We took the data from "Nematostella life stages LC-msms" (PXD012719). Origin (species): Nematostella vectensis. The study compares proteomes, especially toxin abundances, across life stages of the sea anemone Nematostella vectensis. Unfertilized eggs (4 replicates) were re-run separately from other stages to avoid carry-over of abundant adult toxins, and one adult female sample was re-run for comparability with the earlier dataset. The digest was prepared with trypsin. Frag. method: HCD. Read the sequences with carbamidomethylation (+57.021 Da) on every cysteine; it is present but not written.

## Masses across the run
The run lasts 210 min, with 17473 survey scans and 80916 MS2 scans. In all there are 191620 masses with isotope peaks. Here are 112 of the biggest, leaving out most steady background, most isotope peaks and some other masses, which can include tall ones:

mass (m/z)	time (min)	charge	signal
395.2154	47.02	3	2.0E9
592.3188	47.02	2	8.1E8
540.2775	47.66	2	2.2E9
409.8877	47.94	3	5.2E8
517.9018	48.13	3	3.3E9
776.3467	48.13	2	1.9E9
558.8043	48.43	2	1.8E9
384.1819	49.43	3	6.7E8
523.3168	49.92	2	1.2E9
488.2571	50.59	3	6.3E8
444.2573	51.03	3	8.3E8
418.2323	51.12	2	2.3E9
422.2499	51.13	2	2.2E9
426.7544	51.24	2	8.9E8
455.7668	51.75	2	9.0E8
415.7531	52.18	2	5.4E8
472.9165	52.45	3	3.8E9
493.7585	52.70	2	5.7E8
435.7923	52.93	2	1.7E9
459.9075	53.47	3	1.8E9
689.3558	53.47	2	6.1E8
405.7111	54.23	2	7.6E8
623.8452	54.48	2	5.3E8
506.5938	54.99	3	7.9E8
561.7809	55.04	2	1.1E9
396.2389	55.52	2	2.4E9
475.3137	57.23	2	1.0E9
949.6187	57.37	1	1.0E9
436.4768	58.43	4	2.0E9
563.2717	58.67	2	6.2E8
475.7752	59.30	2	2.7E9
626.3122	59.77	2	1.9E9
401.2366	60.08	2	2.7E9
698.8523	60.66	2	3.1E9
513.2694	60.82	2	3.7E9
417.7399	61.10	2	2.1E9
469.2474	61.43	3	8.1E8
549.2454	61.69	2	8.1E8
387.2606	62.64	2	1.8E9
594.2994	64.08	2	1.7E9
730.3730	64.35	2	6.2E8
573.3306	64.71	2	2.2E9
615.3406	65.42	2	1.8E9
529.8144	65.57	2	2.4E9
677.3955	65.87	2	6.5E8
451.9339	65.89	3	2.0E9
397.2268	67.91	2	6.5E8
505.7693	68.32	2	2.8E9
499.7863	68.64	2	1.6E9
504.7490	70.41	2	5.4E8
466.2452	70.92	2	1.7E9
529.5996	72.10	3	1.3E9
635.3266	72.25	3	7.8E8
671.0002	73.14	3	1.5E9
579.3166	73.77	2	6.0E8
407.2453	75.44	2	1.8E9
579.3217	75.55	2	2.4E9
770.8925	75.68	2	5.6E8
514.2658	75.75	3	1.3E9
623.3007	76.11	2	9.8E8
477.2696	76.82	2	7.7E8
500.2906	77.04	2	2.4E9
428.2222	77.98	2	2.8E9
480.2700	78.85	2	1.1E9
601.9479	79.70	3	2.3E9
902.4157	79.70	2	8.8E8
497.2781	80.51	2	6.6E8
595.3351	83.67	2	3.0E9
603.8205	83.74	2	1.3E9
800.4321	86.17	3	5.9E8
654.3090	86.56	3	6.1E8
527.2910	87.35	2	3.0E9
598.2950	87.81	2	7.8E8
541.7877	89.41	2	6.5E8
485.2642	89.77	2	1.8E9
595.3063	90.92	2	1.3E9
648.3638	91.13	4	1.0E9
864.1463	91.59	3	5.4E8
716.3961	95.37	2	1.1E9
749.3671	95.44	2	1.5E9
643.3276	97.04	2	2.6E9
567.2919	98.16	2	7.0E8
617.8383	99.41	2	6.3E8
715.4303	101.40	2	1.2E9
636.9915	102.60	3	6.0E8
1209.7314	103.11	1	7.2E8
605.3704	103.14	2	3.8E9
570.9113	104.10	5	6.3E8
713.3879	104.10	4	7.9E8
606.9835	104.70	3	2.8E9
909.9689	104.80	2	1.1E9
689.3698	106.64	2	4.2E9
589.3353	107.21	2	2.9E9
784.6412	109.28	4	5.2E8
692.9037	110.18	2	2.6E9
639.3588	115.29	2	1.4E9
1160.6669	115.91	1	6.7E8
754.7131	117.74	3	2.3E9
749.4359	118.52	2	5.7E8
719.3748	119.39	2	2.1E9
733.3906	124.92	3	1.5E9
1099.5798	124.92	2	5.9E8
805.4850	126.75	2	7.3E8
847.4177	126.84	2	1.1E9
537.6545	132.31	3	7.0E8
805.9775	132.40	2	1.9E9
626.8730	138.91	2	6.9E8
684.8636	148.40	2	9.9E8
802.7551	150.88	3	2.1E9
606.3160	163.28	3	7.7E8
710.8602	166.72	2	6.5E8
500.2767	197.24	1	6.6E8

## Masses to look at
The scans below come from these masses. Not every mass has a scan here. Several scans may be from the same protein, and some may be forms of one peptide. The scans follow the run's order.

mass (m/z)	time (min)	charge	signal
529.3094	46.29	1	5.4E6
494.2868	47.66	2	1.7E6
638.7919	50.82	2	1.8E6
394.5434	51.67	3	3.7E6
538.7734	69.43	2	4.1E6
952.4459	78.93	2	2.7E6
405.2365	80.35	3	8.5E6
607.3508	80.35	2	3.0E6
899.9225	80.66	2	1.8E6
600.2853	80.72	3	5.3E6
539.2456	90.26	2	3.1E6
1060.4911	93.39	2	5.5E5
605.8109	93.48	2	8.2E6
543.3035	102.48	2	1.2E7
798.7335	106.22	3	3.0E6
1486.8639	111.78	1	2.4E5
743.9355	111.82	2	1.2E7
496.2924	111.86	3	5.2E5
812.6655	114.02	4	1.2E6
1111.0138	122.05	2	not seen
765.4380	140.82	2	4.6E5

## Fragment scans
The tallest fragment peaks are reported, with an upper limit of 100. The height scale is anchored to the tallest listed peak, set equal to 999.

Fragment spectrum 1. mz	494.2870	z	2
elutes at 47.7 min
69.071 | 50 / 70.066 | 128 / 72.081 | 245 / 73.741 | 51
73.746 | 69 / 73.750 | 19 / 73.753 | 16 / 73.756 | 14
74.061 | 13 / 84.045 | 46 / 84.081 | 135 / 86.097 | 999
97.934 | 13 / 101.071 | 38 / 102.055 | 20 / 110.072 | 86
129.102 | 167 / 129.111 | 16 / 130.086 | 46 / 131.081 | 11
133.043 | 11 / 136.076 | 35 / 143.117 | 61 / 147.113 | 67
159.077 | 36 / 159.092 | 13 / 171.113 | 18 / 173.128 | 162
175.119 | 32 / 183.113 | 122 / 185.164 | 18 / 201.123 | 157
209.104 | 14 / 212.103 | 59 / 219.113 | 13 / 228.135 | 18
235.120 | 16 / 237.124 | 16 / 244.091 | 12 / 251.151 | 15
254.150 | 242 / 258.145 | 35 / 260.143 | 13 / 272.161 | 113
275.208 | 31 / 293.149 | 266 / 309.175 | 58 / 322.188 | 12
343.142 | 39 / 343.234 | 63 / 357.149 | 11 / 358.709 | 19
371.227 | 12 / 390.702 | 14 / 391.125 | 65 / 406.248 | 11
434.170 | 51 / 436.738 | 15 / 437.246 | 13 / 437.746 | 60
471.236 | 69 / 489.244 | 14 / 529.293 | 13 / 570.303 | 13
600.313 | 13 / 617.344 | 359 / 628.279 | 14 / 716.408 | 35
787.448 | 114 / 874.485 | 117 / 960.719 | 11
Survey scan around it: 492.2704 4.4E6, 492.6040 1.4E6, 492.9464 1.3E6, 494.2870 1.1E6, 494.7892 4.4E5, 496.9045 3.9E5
Likeliest peptide: ISAVPNMKK
Match confidence: 0.99
Source protein: Large ribosomal subunit protein eL6 (NEMVEDRAFT_v1g236919, A7S4S4)
Interpreted peaks:
  147.113 y1
  275.208 y2
  406.248 y3
  617.344 y5
  309.175 y5²⁺
  716.408 y6
  358.709 y6²⁺
  787.448 y7
  874.485 y8
  437.746 y8²⁺
  201.123 b2
  272.161 b3
  371.227 b4
  129.102 y1-H2O
  130.086 y1-NH3
  600.313 y5-NH3
  183.113 b2-H2O
  254.150 b3-H2O
  173.128 a2
  343.234 a4
  131.081 int(SA-CO)
  143.117 int(AV-CO)
  159.077 int(SA)
  171.113 int(AV)
  212.103 int(PN)
  258.145 int(SAV)
  260.143 int(MK)
  343.142 int(PNM)
  471.236 int(PNMK)
  70.066 immonium P
  72.081 immonium V
  84.081 immonium K-NH3
  86.097 immonium L/I

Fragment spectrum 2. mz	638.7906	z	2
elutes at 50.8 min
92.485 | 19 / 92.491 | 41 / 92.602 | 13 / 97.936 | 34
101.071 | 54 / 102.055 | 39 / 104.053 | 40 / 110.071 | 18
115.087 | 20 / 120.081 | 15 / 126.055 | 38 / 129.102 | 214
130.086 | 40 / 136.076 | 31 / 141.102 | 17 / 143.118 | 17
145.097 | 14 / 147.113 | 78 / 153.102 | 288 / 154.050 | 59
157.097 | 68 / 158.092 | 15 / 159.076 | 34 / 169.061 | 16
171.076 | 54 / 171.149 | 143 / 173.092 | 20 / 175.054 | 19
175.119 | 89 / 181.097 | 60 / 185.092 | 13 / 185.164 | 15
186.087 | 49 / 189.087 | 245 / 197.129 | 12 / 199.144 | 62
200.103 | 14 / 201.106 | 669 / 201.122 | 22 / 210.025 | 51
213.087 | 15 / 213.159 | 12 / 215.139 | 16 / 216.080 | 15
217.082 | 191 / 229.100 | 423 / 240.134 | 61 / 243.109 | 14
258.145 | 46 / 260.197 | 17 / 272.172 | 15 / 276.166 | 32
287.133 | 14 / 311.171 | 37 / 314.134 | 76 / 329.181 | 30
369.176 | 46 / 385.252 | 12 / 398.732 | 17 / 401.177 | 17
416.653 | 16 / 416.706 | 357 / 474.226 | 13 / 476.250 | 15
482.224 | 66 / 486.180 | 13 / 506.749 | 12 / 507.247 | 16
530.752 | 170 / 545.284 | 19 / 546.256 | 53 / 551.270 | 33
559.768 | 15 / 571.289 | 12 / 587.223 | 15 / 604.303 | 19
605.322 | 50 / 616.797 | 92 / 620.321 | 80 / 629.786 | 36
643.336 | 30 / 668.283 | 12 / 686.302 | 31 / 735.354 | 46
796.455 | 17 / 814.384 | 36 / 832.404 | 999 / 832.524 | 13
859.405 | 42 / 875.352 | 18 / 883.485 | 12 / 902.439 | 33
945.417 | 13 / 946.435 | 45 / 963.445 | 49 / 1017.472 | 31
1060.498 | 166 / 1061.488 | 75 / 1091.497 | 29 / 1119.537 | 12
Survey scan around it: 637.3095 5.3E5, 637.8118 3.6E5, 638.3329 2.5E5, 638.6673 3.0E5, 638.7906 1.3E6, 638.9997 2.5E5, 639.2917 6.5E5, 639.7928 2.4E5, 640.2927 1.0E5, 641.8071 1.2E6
Likeliest peptide: SEPMPDGSETVK
Match confidence: 0.99
Source protein: deoxyhypusine synthase (NEMVEDRAFT_v1g172583, A7SNR4)
Interpreted peaks:
  147.113 y1
  620.321 y6
  735.354 y7
  832.404 y8
  416.706 y8²⁺
  963.445 y9
  482.224 y9²⁺
  1060.498 y10
  530.752 y10²⁺
  217.082 b2
  314.134 b3
  129.102 y1-H2O
  130.086 y1-NH3
  189.087 a2
  629.786 prec-H2O²⁺
  185.092 int(PD-CO)
  201.106 int(PM-CO)
  201.122 int(TV)
  213.087 int(PD)
  229.100 int(PM)
  486.180 int(PDGSE)
  102.055 immonium E
  104.053 immonium M

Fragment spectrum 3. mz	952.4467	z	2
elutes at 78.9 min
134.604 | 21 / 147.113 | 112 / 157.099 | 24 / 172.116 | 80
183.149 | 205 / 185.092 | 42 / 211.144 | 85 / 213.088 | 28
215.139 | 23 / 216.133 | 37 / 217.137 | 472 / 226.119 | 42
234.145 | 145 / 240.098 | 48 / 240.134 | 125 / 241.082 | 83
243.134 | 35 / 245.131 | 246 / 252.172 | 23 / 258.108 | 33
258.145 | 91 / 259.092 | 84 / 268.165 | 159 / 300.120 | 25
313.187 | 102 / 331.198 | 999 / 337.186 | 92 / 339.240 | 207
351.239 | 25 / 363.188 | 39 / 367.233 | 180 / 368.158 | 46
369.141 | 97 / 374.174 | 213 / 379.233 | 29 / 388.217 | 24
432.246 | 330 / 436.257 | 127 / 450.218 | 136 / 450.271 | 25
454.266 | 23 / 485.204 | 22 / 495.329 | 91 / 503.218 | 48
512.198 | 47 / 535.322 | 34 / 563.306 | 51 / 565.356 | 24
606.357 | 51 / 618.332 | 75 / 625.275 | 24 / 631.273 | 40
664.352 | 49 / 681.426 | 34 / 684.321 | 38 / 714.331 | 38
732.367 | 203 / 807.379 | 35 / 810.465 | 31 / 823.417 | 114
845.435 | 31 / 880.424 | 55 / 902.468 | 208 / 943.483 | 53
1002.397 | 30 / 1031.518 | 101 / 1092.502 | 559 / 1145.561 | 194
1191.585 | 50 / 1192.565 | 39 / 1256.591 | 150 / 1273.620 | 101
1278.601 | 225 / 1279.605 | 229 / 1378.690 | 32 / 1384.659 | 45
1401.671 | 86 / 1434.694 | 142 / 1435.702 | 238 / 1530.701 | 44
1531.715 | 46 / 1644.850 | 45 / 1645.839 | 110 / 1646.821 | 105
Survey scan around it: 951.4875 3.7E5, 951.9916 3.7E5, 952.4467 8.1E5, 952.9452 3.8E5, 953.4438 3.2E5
Likeliest peptide: MLEEQQNEGINWTPSK
Match confidence: 0.99
Source protein: deoxyhypusine synthase (NEMVEDRAFT_v1g172583, A7SNR4)
Interpreted peaks:
  147.113 y1
  234.145 y2
  331.198 y3
  432.246 y4
  618.332 y5
  732.367 y6
  902.468 y8
  1031.518 y9
  1145.561 y10
  1273.620 y11
  1401.671 y12
  1530.701 y13
  245.131 b2
  374.174 b3
  503.218 b4
  631.273 b5
  216.133 y2-H2O
  313.187 y3-H2O
  1256.591 y11-NH3
  1384.659 y12-NH3
  485.204 b4-H2O
  217.137 a2
  157.099 int(PS-CO)
  185.092 int(PS)
  215.139 int(LE-CO)
  240.098 int(EQ-H2O)
  241.082 int(EE-H2O)
  243.134 int(LE)
  258.108 int(EQ)
  259.092 int(EE)
  1531.715 y13 13C

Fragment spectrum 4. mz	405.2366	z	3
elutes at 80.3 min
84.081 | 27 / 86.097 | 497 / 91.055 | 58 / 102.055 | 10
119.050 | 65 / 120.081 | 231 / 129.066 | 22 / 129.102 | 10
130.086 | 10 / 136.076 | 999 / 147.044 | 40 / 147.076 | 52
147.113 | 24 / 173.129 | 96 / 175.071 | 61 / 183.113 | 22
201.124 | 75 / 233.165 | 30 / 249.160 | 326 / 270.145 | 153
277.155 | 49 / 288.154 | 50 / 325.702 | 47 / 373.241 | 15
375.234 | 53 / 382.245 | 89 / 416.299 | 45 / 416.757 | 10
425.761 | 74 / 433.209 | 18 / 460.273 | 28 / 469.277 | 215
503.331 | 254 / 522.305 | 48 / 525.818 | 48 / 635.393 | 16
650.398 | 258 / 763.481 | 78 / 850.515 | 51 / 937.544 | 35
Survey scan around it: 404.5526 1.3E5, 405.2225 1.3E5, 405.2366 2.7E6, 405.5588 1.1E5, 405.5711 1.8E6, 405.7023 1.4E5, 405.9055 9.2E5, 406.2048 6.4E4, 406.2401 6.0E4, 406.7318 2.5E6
Likeliest peptide: YLSSLFSLRK
Match confidence: 0.99
Source protein: Large ribosomal subunit protein eL6 (NEMVEDRAFT_v1g236919, A7S4S4)
Interpreted peaks:
  147.113 y1
  416.299 y3
  503.331 y4
  650.398 y5
  325.702 y5²⁺
  763.481 y6
  382.245 y6²⁺
  850.515 y7
  425.761 y7²⁺
  937.544 y8
  469.277 y8²⁺
  525.818 y9²⁺
  277.155 b2
  129.102 y1-H2O
  130.086 y1-NH3
  373.241 y6-H2O²⁺
  416.757 y7-H2O²⁺
  460.273 y8-H2O²⁺
  433.209 b4-H2O
  249.160 a2
  147.076 int(SS-CO)
  173.129 int(LS-CO)
  175.071 int(SS)
  183.113 int(LS-H2O)
  201.124 int(LS)
  270.145 int(LSS-H2O)
  288.154 int(LSS)
  84.081 immonium K-NH3
  86.097 immonium L/I
  120.081 immonium F
  136.076 immonium Y

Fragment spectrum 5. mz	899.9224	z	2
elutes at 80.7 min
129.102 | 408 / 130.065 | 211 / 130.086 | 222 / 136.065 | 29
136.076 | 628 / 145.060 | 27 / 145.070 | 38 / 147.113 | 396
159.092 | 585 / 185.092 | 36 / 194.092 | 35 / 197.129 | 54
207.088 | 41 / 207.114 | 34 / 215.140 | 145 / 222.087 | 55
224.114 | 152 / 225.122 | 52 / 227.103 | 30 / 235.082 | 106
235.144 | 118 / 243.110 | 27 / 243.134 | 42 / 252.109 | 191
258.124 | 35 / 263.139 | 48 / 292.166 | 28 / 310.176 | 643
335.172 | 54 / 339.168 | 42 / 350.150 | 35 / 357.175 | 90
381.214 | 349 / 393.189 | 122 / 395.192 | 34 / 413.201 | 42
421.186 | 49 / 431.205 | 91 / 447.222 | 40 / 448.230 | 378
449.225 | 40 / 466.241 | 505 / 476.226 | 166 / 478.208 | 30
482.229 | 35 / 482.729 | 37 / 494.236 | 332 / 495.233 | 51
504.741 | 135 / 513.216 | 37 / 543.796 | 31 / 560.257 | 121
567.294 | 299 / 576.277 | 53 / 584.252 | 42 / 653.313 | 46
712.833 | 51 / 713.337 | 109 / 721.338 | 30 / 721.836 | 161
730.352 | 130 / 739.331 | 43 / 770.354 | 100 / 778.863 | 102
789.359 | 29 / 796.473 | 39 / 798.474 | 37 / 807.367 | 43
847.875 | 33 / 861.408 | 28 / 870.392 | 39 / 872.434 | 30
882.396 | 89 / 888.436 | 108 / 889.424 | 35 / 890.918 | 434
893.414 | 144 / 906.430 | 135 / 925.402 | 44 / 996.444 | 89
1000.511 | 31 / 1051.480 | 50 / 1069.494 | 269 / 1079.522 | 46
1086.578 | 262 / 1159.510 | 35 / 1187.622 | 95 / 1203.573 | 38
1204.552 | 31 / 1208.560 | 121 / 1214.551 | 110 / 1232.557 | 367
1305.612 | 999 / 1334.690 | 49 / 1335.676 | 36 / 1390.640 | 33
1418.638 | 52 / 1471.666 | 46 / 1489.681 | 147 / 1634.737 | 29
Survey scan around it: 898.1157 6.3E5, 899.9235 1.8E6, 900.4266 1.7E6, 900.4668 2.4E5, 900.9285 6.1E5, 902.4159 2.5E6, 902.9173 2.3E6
Likeliest peptide: EINHPESVYYWAYK
Match confidence: 0.99
Source protein: deoxyhypusine synthase (NEMVEDRAFT_v1g172583, A7SNR4)
Interpreted peaks:
  147.113 y1
  310.176 y2
  381.214 y3
  567.294 y4
  730.352 y5
  893.414 y6
  1079.522 y8
  1208.560 y9
  1305.612 y10
  653.313 y10²⁺
  721.836 y11²⁺
  778.863 y12²⁺
  243.134 b2
  357.175 b3
  494.236 b4
  807.367 b7
  906.430 b8
  1069.494 b9
  1232.557 b10
  1418.638 b11
  1489.681 b12
  129.102 y1-H2O
  130.086 y1-NH3
  292.166 y2-H2O
  713.337 y5-NH3
  712.833 y11-H2O²⁺
  770.354 y12-NH3²⁺
  225.122 b2-H2O
  339.168 b3-H2O
  476.226 b4-H2O
  789.359 b7-H2O
  1051.480 b9-H2O
  1214.551 b10-H2O
  1471.666 b12-H2O
  1634.737 b13-H2O
  215.140 a2
  466.241 a4
  1390.640 a11
  890.918 prec-H2O²⁺
  224.114 int(NH-CO)
  227.103 int(PE)
  235.144 int(VY-CO)
  252.109 int(NH)
  258.124 int(WA)
  263.139 int(VY)
  350.150 int(YW)
  413.201 int(PESV)
  421.186 int(YWA)
  478.208 int(NHPE)
  513.216 int(YYW)
  584.252 int(YYWA)
  739.331 int(PESVYY)
  136.076 immonium Y
  159.092 immonium W

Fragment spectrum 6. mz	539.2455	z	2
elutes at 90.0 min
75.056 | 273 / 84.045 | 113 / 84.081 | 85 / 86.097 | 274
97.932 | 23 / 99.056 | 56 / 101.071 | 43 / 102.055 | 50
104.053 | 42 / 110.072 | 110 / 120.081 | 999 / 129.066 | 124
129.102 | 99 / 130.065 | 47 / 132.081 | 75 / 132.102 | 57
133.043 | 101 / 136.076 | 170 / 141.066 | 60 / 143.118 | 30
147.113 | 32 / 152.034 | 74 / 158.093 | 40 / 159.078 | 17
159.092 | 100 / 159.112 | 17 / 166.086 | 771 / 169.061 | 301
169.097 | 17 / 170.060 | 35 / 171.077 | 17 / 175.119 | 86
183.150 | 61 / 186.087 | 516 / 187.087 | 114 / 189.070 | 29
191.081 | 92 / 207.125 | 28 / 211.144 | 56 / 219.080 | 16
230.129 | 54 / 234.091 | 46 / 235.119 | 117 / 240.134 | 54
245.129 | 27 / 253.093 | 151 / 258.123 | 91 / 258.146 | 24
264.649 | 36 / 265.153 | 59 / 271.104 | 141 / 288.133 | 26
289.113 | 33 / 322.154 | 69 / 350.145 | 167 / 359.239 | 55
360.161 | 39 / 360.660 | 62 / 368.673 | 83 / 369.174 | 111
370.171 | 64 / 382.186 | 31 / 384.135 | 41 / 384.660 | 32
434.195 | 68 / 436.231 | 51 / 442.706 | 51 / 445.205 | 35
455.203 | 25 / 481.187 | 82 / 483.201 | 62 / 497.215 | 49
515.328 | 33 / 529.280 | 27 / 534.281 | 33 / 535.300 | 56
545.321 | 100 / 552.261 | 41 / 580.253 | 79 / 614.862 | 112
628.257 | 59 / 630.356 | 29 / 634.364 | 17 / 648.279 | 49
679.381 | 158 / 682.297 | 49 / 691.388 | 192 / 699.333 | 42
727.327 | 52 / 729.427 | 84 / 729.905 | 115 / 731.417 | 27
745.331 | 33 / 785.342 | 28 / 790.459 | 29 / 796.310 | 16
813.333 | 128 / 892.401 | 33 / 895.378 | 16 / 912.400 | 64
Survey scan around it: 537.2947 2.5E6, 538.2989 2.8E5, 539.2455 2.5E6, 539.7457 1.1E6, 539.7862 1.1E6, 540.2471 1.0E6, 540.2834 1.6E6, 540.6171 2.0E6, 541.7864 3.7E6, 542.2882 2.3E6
Likeliest peptide: GQFPHDMVF
Match confidence: 0.99
Source protein: Large ribosomal subunit protein eL6 (NEMVEDRAFT_v1g236919, A7S4S4)
Interpreted peaks:
  166.086 y1
  265.153 y2
  648.279 y5
  745.331 y6
  892.401 y7
  186.087 b2
  682.297 b6
  813.333 b7
  912.400 b8
  727.327 y6-H2O
  169.061 b2-NH3
  796.310 b7-NH3
  895.378 b8-NH3
  158.093 a2
  785.342 a7
  350.145 int(PHD)
  382.186 int(FPH)
  384.135 int(HDM)
  481.187 int(PHDM)
  483.201 int(HDMV)
  497.215 int(FPHD)
  580.253 int(PHDMV)
  84.045 immonium Q-NH3
  101.071 immonium Q
  104.053 immonium M
  110.072 immonium H
  120.081 immonium F

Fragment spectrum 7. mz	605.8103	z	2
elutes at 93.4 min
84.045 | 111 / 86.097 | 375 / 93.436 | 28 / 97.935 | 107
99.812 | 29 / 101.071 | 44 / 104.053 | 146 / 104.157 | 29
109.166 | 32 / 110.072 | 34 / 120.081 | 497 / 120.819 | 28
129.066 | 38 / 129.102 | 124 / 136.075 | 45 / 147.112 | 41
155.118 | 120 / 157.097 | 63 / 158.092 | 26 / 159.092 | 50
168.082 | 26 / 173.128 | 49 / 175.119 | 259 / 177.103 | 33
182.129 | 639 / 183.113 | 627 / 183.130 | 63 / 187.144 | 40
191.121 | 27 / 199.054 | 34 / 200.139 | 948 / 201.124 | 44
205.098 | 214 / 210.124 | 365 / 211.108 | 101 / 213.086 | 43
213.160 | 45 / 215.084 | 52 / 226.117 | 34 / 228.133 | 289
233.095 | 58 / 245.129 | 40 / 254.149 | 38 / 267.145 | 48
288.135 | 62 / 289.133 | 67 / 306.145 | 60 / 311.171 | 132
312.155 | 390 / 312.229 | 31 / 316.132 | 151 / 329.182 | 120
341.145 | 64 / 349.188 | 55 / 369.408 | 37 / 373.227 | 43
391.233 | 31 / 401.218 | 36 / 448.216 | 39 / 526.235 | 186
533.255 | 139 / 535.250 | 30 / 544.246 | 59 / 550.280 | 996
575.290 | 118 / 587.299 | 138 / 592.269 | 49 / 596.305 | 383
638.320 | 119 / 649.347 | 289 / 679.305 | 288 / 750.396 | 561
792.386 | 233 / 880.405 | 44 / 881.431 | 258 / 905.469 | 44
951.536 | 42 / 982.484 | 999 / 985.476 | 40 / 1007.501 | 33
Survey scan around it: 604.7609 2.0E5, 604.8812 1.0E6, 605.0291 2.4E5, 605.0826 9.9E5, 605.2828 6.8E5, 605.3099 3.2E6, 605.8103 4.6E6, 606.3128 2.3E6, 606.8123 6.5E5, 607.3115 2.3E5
Likeliest peptide: FGTLLSGSWDK
Match confidence: 0.99
Source protein: Phospholipase A-2-activating protein (NEMVEDRAFT_v1g170954, A7SIH5)
Interpreted peaks:
  147.112 y1
  448.216 y3
  535.250 y4
  592.269 y5
  679.305 y6
  792.386 y7
  905.469 y8
  205.098 b2
  306.145 b3
  129.102 y1-H2O
  288.135 b3-H2O
  401.218 b4-H2O
  177.103 a2
  86.097 immonium L/I
  120.081 immonium F
  159.092 immonium W
Further peaks fit a co-eluting peptide: QVTMTVPFMR, charge 2, m/z 605.31; its peaks: y1 175.119, b2 228.133, b3 329.182, y4 550.280, y5 649.347, y6 750.396, y7 881.431, y8 982.484

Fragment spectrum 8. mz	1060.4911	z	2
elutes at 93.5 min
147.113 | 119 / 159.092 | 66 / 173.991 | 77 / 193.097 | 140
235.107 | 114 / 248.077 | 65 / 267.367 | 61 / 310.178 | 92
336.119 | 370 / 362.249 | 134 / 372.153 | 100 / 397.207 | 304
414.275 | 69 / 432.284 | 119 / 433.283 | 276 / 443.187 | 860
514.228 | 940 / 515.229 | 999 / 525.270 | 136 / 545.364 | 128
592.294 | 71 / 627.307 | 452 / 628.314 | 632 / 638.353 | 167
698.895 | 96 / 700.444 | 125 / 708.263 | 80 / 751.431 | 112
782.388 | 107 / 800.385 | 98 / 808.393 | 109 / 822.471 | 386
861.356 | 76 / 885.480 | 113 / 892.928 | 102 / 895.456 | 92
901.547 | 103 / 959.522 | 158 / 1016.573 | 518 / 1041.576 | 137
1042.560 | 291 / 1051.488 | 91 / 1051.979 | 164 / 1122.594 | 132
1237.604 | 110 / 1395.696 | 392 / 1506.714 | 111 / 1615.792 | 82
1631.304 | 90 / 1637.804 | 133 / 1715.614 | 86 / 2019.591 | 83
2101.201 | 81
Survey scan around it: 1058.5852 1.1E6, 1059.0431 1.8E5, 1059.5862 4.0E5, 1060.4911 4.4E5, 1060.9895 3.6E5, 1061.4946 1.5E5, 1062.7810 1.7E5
Likeliest peptide: GYDFNQGTDYHALLQSYK
Match confidence: 0.99
Source protein: deoxyhypusine synthase (NEMVEDRAFT_v1g172583, A7SNR4)
Interpreted peaks:
  147.113 y1
  310.178 y2
  397.207 y3
  525.270 y4
  638.353 y5
  751.431 y6
  822.471 y7
  959.522 y8
  1122.594 y9
  1237.604 y10
  1395.696 y12
  1637.804 y14
  892.928 y15²⁺
  336.119 b3
  1506.714 y13-NH3
  708.263 b6-NH3
  193.097 a2
  1051.488 prec-H2O²⁺
  1051.979 prec-NH3²⁺

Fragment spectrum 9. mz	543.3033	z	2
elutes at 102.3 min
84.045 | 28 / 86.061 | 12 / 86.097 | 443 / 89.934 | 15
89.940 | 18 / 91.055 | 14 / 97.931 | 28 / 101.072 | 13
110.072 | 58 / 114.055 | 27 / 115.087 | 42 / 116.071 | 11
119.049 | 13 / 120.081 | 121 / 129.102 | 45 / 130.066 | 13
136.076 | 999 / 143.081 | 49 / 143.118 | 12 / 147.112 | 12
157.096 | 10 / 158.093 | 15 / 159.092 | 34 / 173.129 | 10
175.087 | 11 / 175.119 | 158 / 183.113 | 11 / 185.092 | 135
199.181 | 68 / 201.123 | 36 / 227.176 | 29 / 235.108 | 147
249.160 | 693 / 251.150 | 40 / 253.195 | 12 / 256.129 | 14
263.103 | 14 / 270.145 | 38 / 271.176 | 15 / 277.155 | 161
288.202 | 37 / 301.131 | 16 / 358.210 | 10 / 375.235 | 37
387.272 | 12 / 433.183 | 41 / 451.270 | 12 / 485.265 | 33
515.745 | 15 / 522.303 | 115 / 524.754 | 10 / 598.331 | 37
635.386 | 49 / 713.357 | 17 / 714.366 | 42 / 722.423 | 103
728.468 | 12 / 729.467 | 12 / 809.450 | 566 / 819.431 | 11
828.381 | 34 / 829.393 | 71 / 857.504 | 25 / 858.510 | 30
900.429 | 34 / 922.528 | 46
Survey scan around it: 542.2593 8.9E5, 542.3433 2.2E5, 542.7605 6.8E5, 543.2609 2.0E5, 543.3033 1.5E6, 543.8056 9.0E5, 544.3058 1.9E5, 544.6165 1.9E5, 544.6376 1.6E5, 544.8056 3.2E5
Against scan 4, this peptide measures about 128.10 Da lighter. Recurring here: scan 4's b2. Shifted by that mass: that scan's y3 to 288.202 (y2 here), y4 to 375.235 (y3 here), y5 to 522.303 (y4 here), y6 to 635.386 (y5 here), y7 to 722.423 (y6 here).
Likeliest peptide: YLSSLFSLR
Match confidence: 0.99
Source protein: Large ribosomal subunit protein eL6 (NEMVEDRAFT_v1g236919, A7S4S4)
Interpreted peaks:
  175.119 y1
  288.202 y2
  375.235 y3
  522.303 y4
  635.386 y5
  722.423 y6
  809.450 y7
  922.528 y8
  277.155 b2
  158.093 y1-NH3
  271.176 y2-NH3
  358.210 y3-NH3
  249.160 a2
  173.129 int(LS-CO)
  183.113 int(LS-H2O)
  201.123 int(LS)
  235.108 int(FS)
  86.097 immonium L/I
  120.081 immonium F
  136.076 immonium Y

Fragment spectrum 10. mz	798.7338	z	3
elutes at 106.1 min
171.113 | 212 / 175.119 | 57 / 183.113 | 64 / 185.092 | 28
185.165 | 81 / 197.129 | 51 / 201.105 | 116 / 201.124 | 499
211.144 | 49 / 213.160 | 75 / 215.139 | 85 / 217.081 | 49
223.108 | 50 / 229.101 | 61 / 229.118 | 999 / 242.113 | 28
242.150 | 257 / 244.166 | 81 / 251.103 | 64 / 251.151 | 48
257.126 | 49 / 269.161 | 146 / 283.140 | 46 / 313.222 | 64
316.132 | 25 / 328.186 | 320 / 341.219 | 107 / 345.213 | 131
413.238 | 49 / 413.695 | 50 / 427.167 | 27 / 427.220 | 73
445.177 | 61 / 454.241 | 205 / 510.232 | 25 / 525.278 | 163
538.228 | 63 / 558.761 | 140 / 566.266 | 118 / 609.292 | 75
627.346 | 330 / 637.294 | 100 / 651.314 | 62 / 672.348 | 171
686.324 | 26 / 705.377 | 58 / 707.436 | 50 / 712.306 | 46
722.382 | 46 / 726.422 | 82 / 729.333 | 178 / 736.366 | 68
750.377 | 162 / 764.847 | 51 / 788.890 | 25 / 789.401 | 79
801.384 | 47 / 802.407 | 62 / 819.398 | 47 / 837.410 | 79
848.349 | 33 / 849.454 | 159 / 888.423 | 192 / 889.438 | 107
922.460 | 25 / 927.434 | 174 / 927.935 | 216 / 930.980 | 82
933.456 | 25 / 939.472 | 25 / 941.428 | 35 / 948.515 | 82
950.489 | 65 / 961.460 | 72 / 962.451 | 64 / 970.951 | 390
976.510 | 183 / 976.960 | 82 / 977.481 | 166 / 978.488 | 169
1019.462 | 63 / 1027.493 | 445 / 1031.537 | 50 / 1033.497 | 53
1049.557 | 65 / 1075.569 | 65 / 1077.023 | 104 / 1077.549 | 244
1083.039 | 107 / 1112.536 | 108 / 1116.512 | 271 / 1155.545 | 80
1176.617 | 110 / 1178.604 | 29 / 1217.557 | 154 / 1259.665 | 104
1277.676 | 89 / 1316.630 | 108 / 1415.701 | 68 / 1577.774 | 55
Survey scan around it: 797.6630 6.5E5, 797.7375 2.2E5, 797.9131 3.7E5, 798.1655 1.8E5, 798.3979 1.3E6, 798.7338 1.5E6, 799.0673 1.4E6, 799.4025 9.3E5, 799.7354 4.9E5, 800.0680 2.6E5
Likeliest peptide: GLAVISPVEFISCSNDCTIRR
Match confidence: 0.90
Source protein: Phospholipase A-2-activating protein (NEMVEDRAFT_v1g170954, A7SIH5)
Interpreted peaks:
  175.119 y1
  705.377 y5
  764.847 y12²⁺
  927.434 y15²⁺
  970.951 y16²⁺
  1027.493 y17²⁺
  1077.023 y18²⁺
  1112.536 y19²⁺
  171.113 b2
  242.150 b3
  341.219 b4
  802.407 y6-H2O
  313.222 a4
  927.935 y15²⁺ 13C

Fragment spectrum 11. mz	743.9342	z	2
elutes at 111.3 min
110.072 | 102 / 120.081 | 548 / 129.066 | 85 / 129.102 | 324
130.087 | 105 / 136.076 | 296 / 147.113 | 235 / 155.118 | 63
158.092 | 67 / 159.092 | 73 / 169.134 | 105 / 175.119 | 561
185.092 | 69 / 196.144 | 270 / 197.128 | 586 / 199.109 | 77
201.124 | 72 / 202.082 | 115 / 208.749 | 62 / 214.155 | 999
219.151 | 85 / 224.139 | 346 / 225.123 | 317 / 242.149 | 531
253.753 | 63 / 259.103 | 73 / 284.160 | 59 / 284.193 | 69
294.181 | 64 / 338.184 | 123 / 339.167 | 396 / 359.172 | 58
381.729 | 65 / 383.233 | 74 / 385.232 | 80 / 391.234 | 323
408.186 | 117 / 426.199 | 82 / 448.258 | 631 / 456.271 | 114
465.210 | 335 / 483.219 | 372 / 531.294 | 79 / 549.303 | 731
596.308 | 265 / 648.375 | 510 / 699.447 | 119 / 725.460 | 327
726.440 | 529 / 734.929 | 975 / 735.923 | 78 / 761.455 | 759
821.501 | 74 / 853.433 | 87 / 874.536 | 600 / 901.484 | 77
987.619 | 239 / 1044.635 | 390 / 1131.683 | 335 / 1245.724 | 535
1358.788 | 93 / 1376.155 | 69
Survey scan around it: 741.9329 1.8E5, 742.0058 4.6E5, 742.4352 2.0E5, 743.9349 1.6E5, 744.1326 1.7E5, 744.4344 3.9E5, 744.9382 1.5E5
Likeliest peptide: QLNSGLLLVTGPFK
Match confidence: 0.99
Source protein: Large ribosomal subunit protein eL6 (NEMVEDRAFT_v1g236919, A7S4S4)
Interpreted peaks:
  147.113 y1
  294.181 y2
  391.234 y3
  448.258 y4
  549.303 y5
  648.375 y6
  761.455 y7
  874.536 y8
  987.619 y9
  1044.635 y10
  1131.683 y11
  1245.724 y12
  1358.788 y13
  242.149 b2
  129.102 y1-H2O
  130.087 y1-NH3
  531.294 y5-H2O
  224.139 b2-H2O
  225.123 b2-NH3
  338.184 b3-H2O
  339.167 b3-NH3
  426.199 b4-NH3
  483.219 b5-NH3
  596.308 b6-NH3
  821.501 b8-H2O
  214.155 a2
  734.929 prec-H2O²⁺
  201.124 int(VT)
  202.082 int(NS)
  259.103 int(NSG)
  120.081 immonium F

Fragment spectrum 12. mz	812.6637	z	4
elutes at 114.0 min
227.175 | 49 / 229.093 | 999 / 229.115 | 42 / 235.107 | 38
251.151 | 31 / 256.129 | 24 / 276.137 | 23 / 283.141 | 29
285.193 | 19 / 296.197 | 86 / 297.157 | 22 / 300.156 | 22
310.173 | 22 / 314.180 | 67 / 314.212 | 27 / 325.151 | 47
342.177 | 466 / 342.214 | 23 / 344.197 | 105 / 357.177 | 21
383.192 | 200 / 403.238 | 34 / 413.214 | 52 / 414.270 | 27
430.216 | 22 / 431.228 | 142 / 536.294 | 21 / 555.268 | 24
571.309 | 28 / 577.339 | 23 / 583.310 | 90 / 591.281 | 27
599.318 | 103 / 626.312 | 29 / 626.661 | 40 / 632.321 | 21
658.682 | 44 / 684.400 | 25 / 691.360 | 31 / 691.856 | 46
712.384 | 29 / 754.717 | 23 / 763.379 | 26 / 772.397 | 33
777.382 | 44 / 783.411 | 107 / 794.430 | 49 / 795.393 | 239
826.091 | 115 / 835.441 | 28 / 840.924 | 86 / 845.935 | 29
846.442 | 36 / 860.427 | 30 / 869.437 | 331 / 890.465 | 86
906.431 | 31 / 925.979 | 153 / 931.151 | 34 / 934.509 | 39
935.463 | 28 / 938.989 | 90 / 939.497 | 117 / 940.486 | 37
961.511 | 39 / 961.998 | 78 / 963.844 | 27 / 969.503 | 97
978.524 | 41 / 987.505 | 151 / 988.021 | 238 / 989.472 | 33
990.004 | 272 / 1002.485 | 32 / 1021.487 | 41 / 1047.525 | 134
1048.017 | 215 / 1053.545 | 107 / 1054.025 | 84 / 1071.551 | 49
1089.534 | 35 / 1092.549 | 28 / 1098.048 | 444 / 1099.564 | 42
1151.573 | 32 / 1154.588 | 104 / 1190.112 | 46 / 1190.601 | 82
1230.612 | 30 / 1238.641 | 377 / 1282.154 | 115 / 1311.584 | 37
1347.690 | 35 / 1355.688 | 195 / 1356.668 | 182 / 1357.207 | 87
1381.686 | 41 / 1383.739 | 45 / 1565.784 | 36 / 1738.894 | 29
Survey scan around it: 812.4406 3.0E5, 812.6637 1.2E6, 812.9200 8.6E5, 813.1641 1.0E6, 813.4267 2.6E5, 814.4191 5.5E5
Likeliest peptide: NNIPVFSPAITDGAIGDAIYFHSYRNPGLK
Match confidence: 0.90
Source protein: deoxyhypusine synthase (NEMVEDRAFT_v1g172583, A7SNR4)
Interpreted peaks:
  414.270 y4
  934.509 y8
  1071.551 y9
  536.294 y9²⁺
  1381.686 y11
  691.360 y11²⁺
  783.411 y13²⁺
  840.924 y14²⁺
  925.979 y16²⁺
  961.511 y17²⁺
  990.004 y18²⁺
  1047.525 y19²⁺
  1098.048 y20²⁺
  1154.588 y21²⁺
  1190.112 y22²⁺
  1238.641 y23²⁺
  826.091 y23³⁺
  1282.154 y24²⁺
  1355.688 y25²⁺
  969.503 y27³⁺
  229.093 b2
  342.177 b3
  772.397 b7
  869.437 b8
  940.486 b9
  1053.545 y9-H2O
  860.427 y15-H2O²⁺
  1089.534 y20-NH3²⁺
  325.151 b3-NH3
  314.180 a3
  235.107 int(FS)
  256.129 int(SPA)
  300.156 int(DAI)
  344.197 int(PVF)
  357.177 int(DGAI)
  431.228 int(PVFS)
  599.318 int(PVFSPA)
  691.856 y11²⁺ 13C
  1048.017 y19²⁺ 13C

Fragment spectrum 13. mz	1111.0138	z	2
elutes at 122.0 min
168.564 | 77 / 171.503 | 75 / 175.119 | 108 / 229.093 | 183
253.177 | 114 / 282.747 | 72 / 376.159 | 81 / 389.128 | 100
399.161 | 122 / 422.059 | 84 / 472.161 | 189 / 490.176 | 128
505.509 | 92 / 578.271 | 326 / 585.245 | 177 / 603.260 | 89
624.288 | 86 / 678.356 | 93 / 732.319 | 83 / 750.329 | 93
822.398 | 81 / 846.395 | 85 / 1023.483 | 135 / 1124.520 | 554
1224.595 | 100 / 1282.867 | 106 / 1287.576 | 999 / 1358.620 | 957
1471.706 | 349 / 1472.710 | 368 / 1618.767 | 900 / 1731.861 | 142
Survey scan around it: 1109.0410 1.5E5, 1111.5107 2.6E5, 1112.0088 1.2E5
Likeliest peptide: NNCTIFLAYTSNMISCGVR
Match confidence: 0.99
Source protein: deoxyhypusine synthase (NEMVEDRAFT_v1g172583, A7SNR4)
Interpreted peaks:
  175.119 y1
  578.271 y5
  822.398 y7
  1023.483 y9
  1124.520 y10
  1287.576 y11
  1358.620 y12
  1471.706 y13
  1618.767 y14
  1731.861 y15
  229.093 b2
  389.128 b3
  490.176 b4
  603.260 b5
  750.329 b6
  472.161 b4-H2O
  585.245 b5-H2O
  732.319 b6-H2O
  846.395 b7-NH3
  1472.710 y13 13C

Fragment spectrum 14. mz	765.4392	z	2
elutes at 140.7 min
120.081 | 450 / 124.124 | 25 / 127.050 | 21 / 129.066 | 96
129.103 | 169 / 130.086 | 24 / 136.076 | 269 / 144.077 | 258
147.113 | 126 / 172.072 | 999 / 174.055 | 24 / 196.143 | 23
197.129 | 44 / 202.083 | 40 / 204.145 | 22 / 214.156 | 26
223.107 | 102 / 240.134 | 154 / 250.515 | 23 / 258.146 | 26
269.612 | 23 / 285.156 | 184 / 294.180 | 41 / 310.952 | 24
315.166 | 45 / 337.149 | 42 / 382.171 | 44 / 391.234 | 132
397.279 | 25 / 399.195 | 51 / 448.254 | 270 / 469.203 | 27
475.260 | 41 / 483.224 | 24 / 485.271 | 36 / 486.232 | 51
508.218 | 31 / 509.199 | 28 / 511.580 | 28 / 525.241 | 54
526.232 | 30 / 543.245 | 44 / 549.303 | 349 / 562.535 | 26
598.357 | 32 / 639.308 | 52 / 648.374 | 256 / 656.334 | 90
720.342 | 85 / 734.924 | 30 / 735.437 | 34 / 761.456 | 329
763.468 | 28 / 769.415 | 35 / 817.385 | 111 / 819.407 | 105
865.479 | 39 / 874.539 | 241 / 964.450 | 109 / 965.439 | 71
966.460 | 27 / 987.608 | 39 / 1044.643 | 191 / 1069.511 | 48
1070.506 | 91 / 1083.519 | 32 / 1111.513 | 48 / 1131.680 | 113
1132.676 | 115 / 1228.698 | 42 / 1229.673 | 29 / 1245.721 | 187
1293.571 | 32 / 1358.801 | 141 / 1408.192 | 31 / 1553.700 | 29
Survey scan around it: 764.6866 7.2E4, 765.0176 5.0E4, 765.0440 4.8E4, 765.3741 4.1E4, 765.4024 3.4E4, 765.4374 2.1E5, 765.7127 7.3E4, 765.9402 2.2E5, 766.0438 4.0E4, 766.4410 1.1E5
Compared with scan 11, this peptide measures about 43.01 Da heavier. Recurring here: that scan's y5, y6, y7, y8, y10, y11, y12 and y13. Moved by the same mass: that scan's b2 to 285.156.
Likeliest peptide: [Carbamyl]-QLNSGLLLVTGPFK
Match confidence: 0.90
Source protein: Large ribosomal subunit protein eL6 (NEMVEDRAFT_v1g236919, A7S4S4)
Interpreted peaks:
  147.113 y1
  294.180 y2
  391.234 y3
  448.254 y4
  549.303 y5
  648.374 y6
  761.456 y7
  874.539 y8
  1044.643 y10
  1131.680 y11
  1245.721 y12
  1358.801 y13
  172.072 b1
  285.156 b2
  399.195 b3
  486.232 b4
  543.245 b5
  656.334 b6
  769.415 b7
  129.103 y1-H2O
  130.086 y1-NH3
  1228.698 y12-NH3
  382.171 b3-NH3
  469.203 b4-NH3
  525.241 b5-H2O
  526.232 b5-NH3
  639.308 b6-NH3
  865.479 b8-NH3
  144.077 a1
  202.083 int(NS)
  240.134 int(SGL-H2O)
  258.146 int(SGL)
  315.166 int(LNS)
  397.279 int(GLLL)
  120.081 immonium F
  1132.676 y11 13C

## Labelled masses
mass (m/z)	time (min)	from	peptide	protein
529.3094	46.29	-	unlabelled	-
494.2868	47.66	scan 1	ISAVPNMKK	Large ribosomal subunit protein eL6 (A7S4S4)
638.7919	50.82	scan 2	SEPMPDGSETVK	deoxyhypusine synthase (A7SNR4)
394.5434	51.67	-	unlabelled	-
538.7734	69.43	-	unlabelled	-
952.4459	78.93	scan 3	MLEEQQNEGINWTPSK	deoxyhypusine synthase (A7SNR4)
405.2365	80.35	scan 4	YLSSLFSLRK	Large ribosomal subunit protein eL6 (A7S4S4)
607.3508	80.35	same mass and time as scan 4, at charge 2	YLSSLFSLRK	Large ribosomal subunit protein eL6 (A7S4S4)
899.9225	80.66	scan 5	EINHPESVYYWAYK	deoxyhypusine synthase (A7SNR4)
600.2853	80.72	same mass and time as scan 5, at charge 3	EINHPESVYYWAYK	deoxyhypusine synthase (A7SNR4)
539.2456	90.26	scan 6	GQFPHDMVF	Large ribosomal subunit protein eL6 (A7S4S4)
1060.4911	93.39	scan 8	GYDFNQGTDYHALLQSYK	deoxyhypusine synthase (A7SNR4)
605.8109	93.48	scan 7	FGTLLSGSWDK	Phospholipase A-2-activating protein (A7SIH5)
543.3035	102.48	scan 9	YLSSLFSLR	Large ribosomal subunit protein eL6 (A7S4S4)
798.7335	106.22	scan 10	GLAVISPVEFISCSNDCTIRR	Phospholipase A-2-activating protein (A7SIH5)
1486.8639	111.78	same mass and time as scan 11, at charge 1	QLNSGLLLVTGPFK	Large ribosomal subunit protein eL6 (A7S4S4)
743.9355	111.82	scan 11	QLNSGLLLVTGPFK	Large ribosomal subunit protein eL6 (A7S4S4)
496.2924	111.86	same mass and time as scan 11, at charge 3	QLNSGLLLVTGPFK	Large ribosomal subunit protein eL6 (A7S4S4)
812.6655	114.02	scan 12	NNIPVFSPAITDGAIGDAIYFHSYRNPGLK	deoxyhypusine synthase (A7SNR4)
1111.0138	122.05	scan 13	NNCTIFLAYTSNMISCGVR	deoxyhypusine synthase (A7SNR4)
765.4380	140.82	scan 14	[Carbamyl]-QLNSGLLLVTGPFK	Large ribosomal subunit protein eL6 (A7S4S4)

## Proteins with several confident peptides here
- Scans 1, 4, 6, 9, 11 and 14: 5 peptides of Large ribosomal subunit protein eL6 (NEMVEDRAFT_v1g236919, A7S4S4). These scans cover residues 123-136 and 217-244 of its 244 residues.
- Scans 2, 3, 5, 8, 12 and 13: 6 peptides of deoxyhypusine synthase (NEMVEDRAFT_v1g172583, A7SNR4). These scans cover residues 20-49, 95-113, 190-205 and 213-256 of its 366 residues.
- Scans 7 and 10: 2 peptides of Phospholipase A-2-activating protein (NEMVEDRAFT_v1g170954, A7SIH5). These scans cover residues 118-128 and 191-211 of its 287 residues.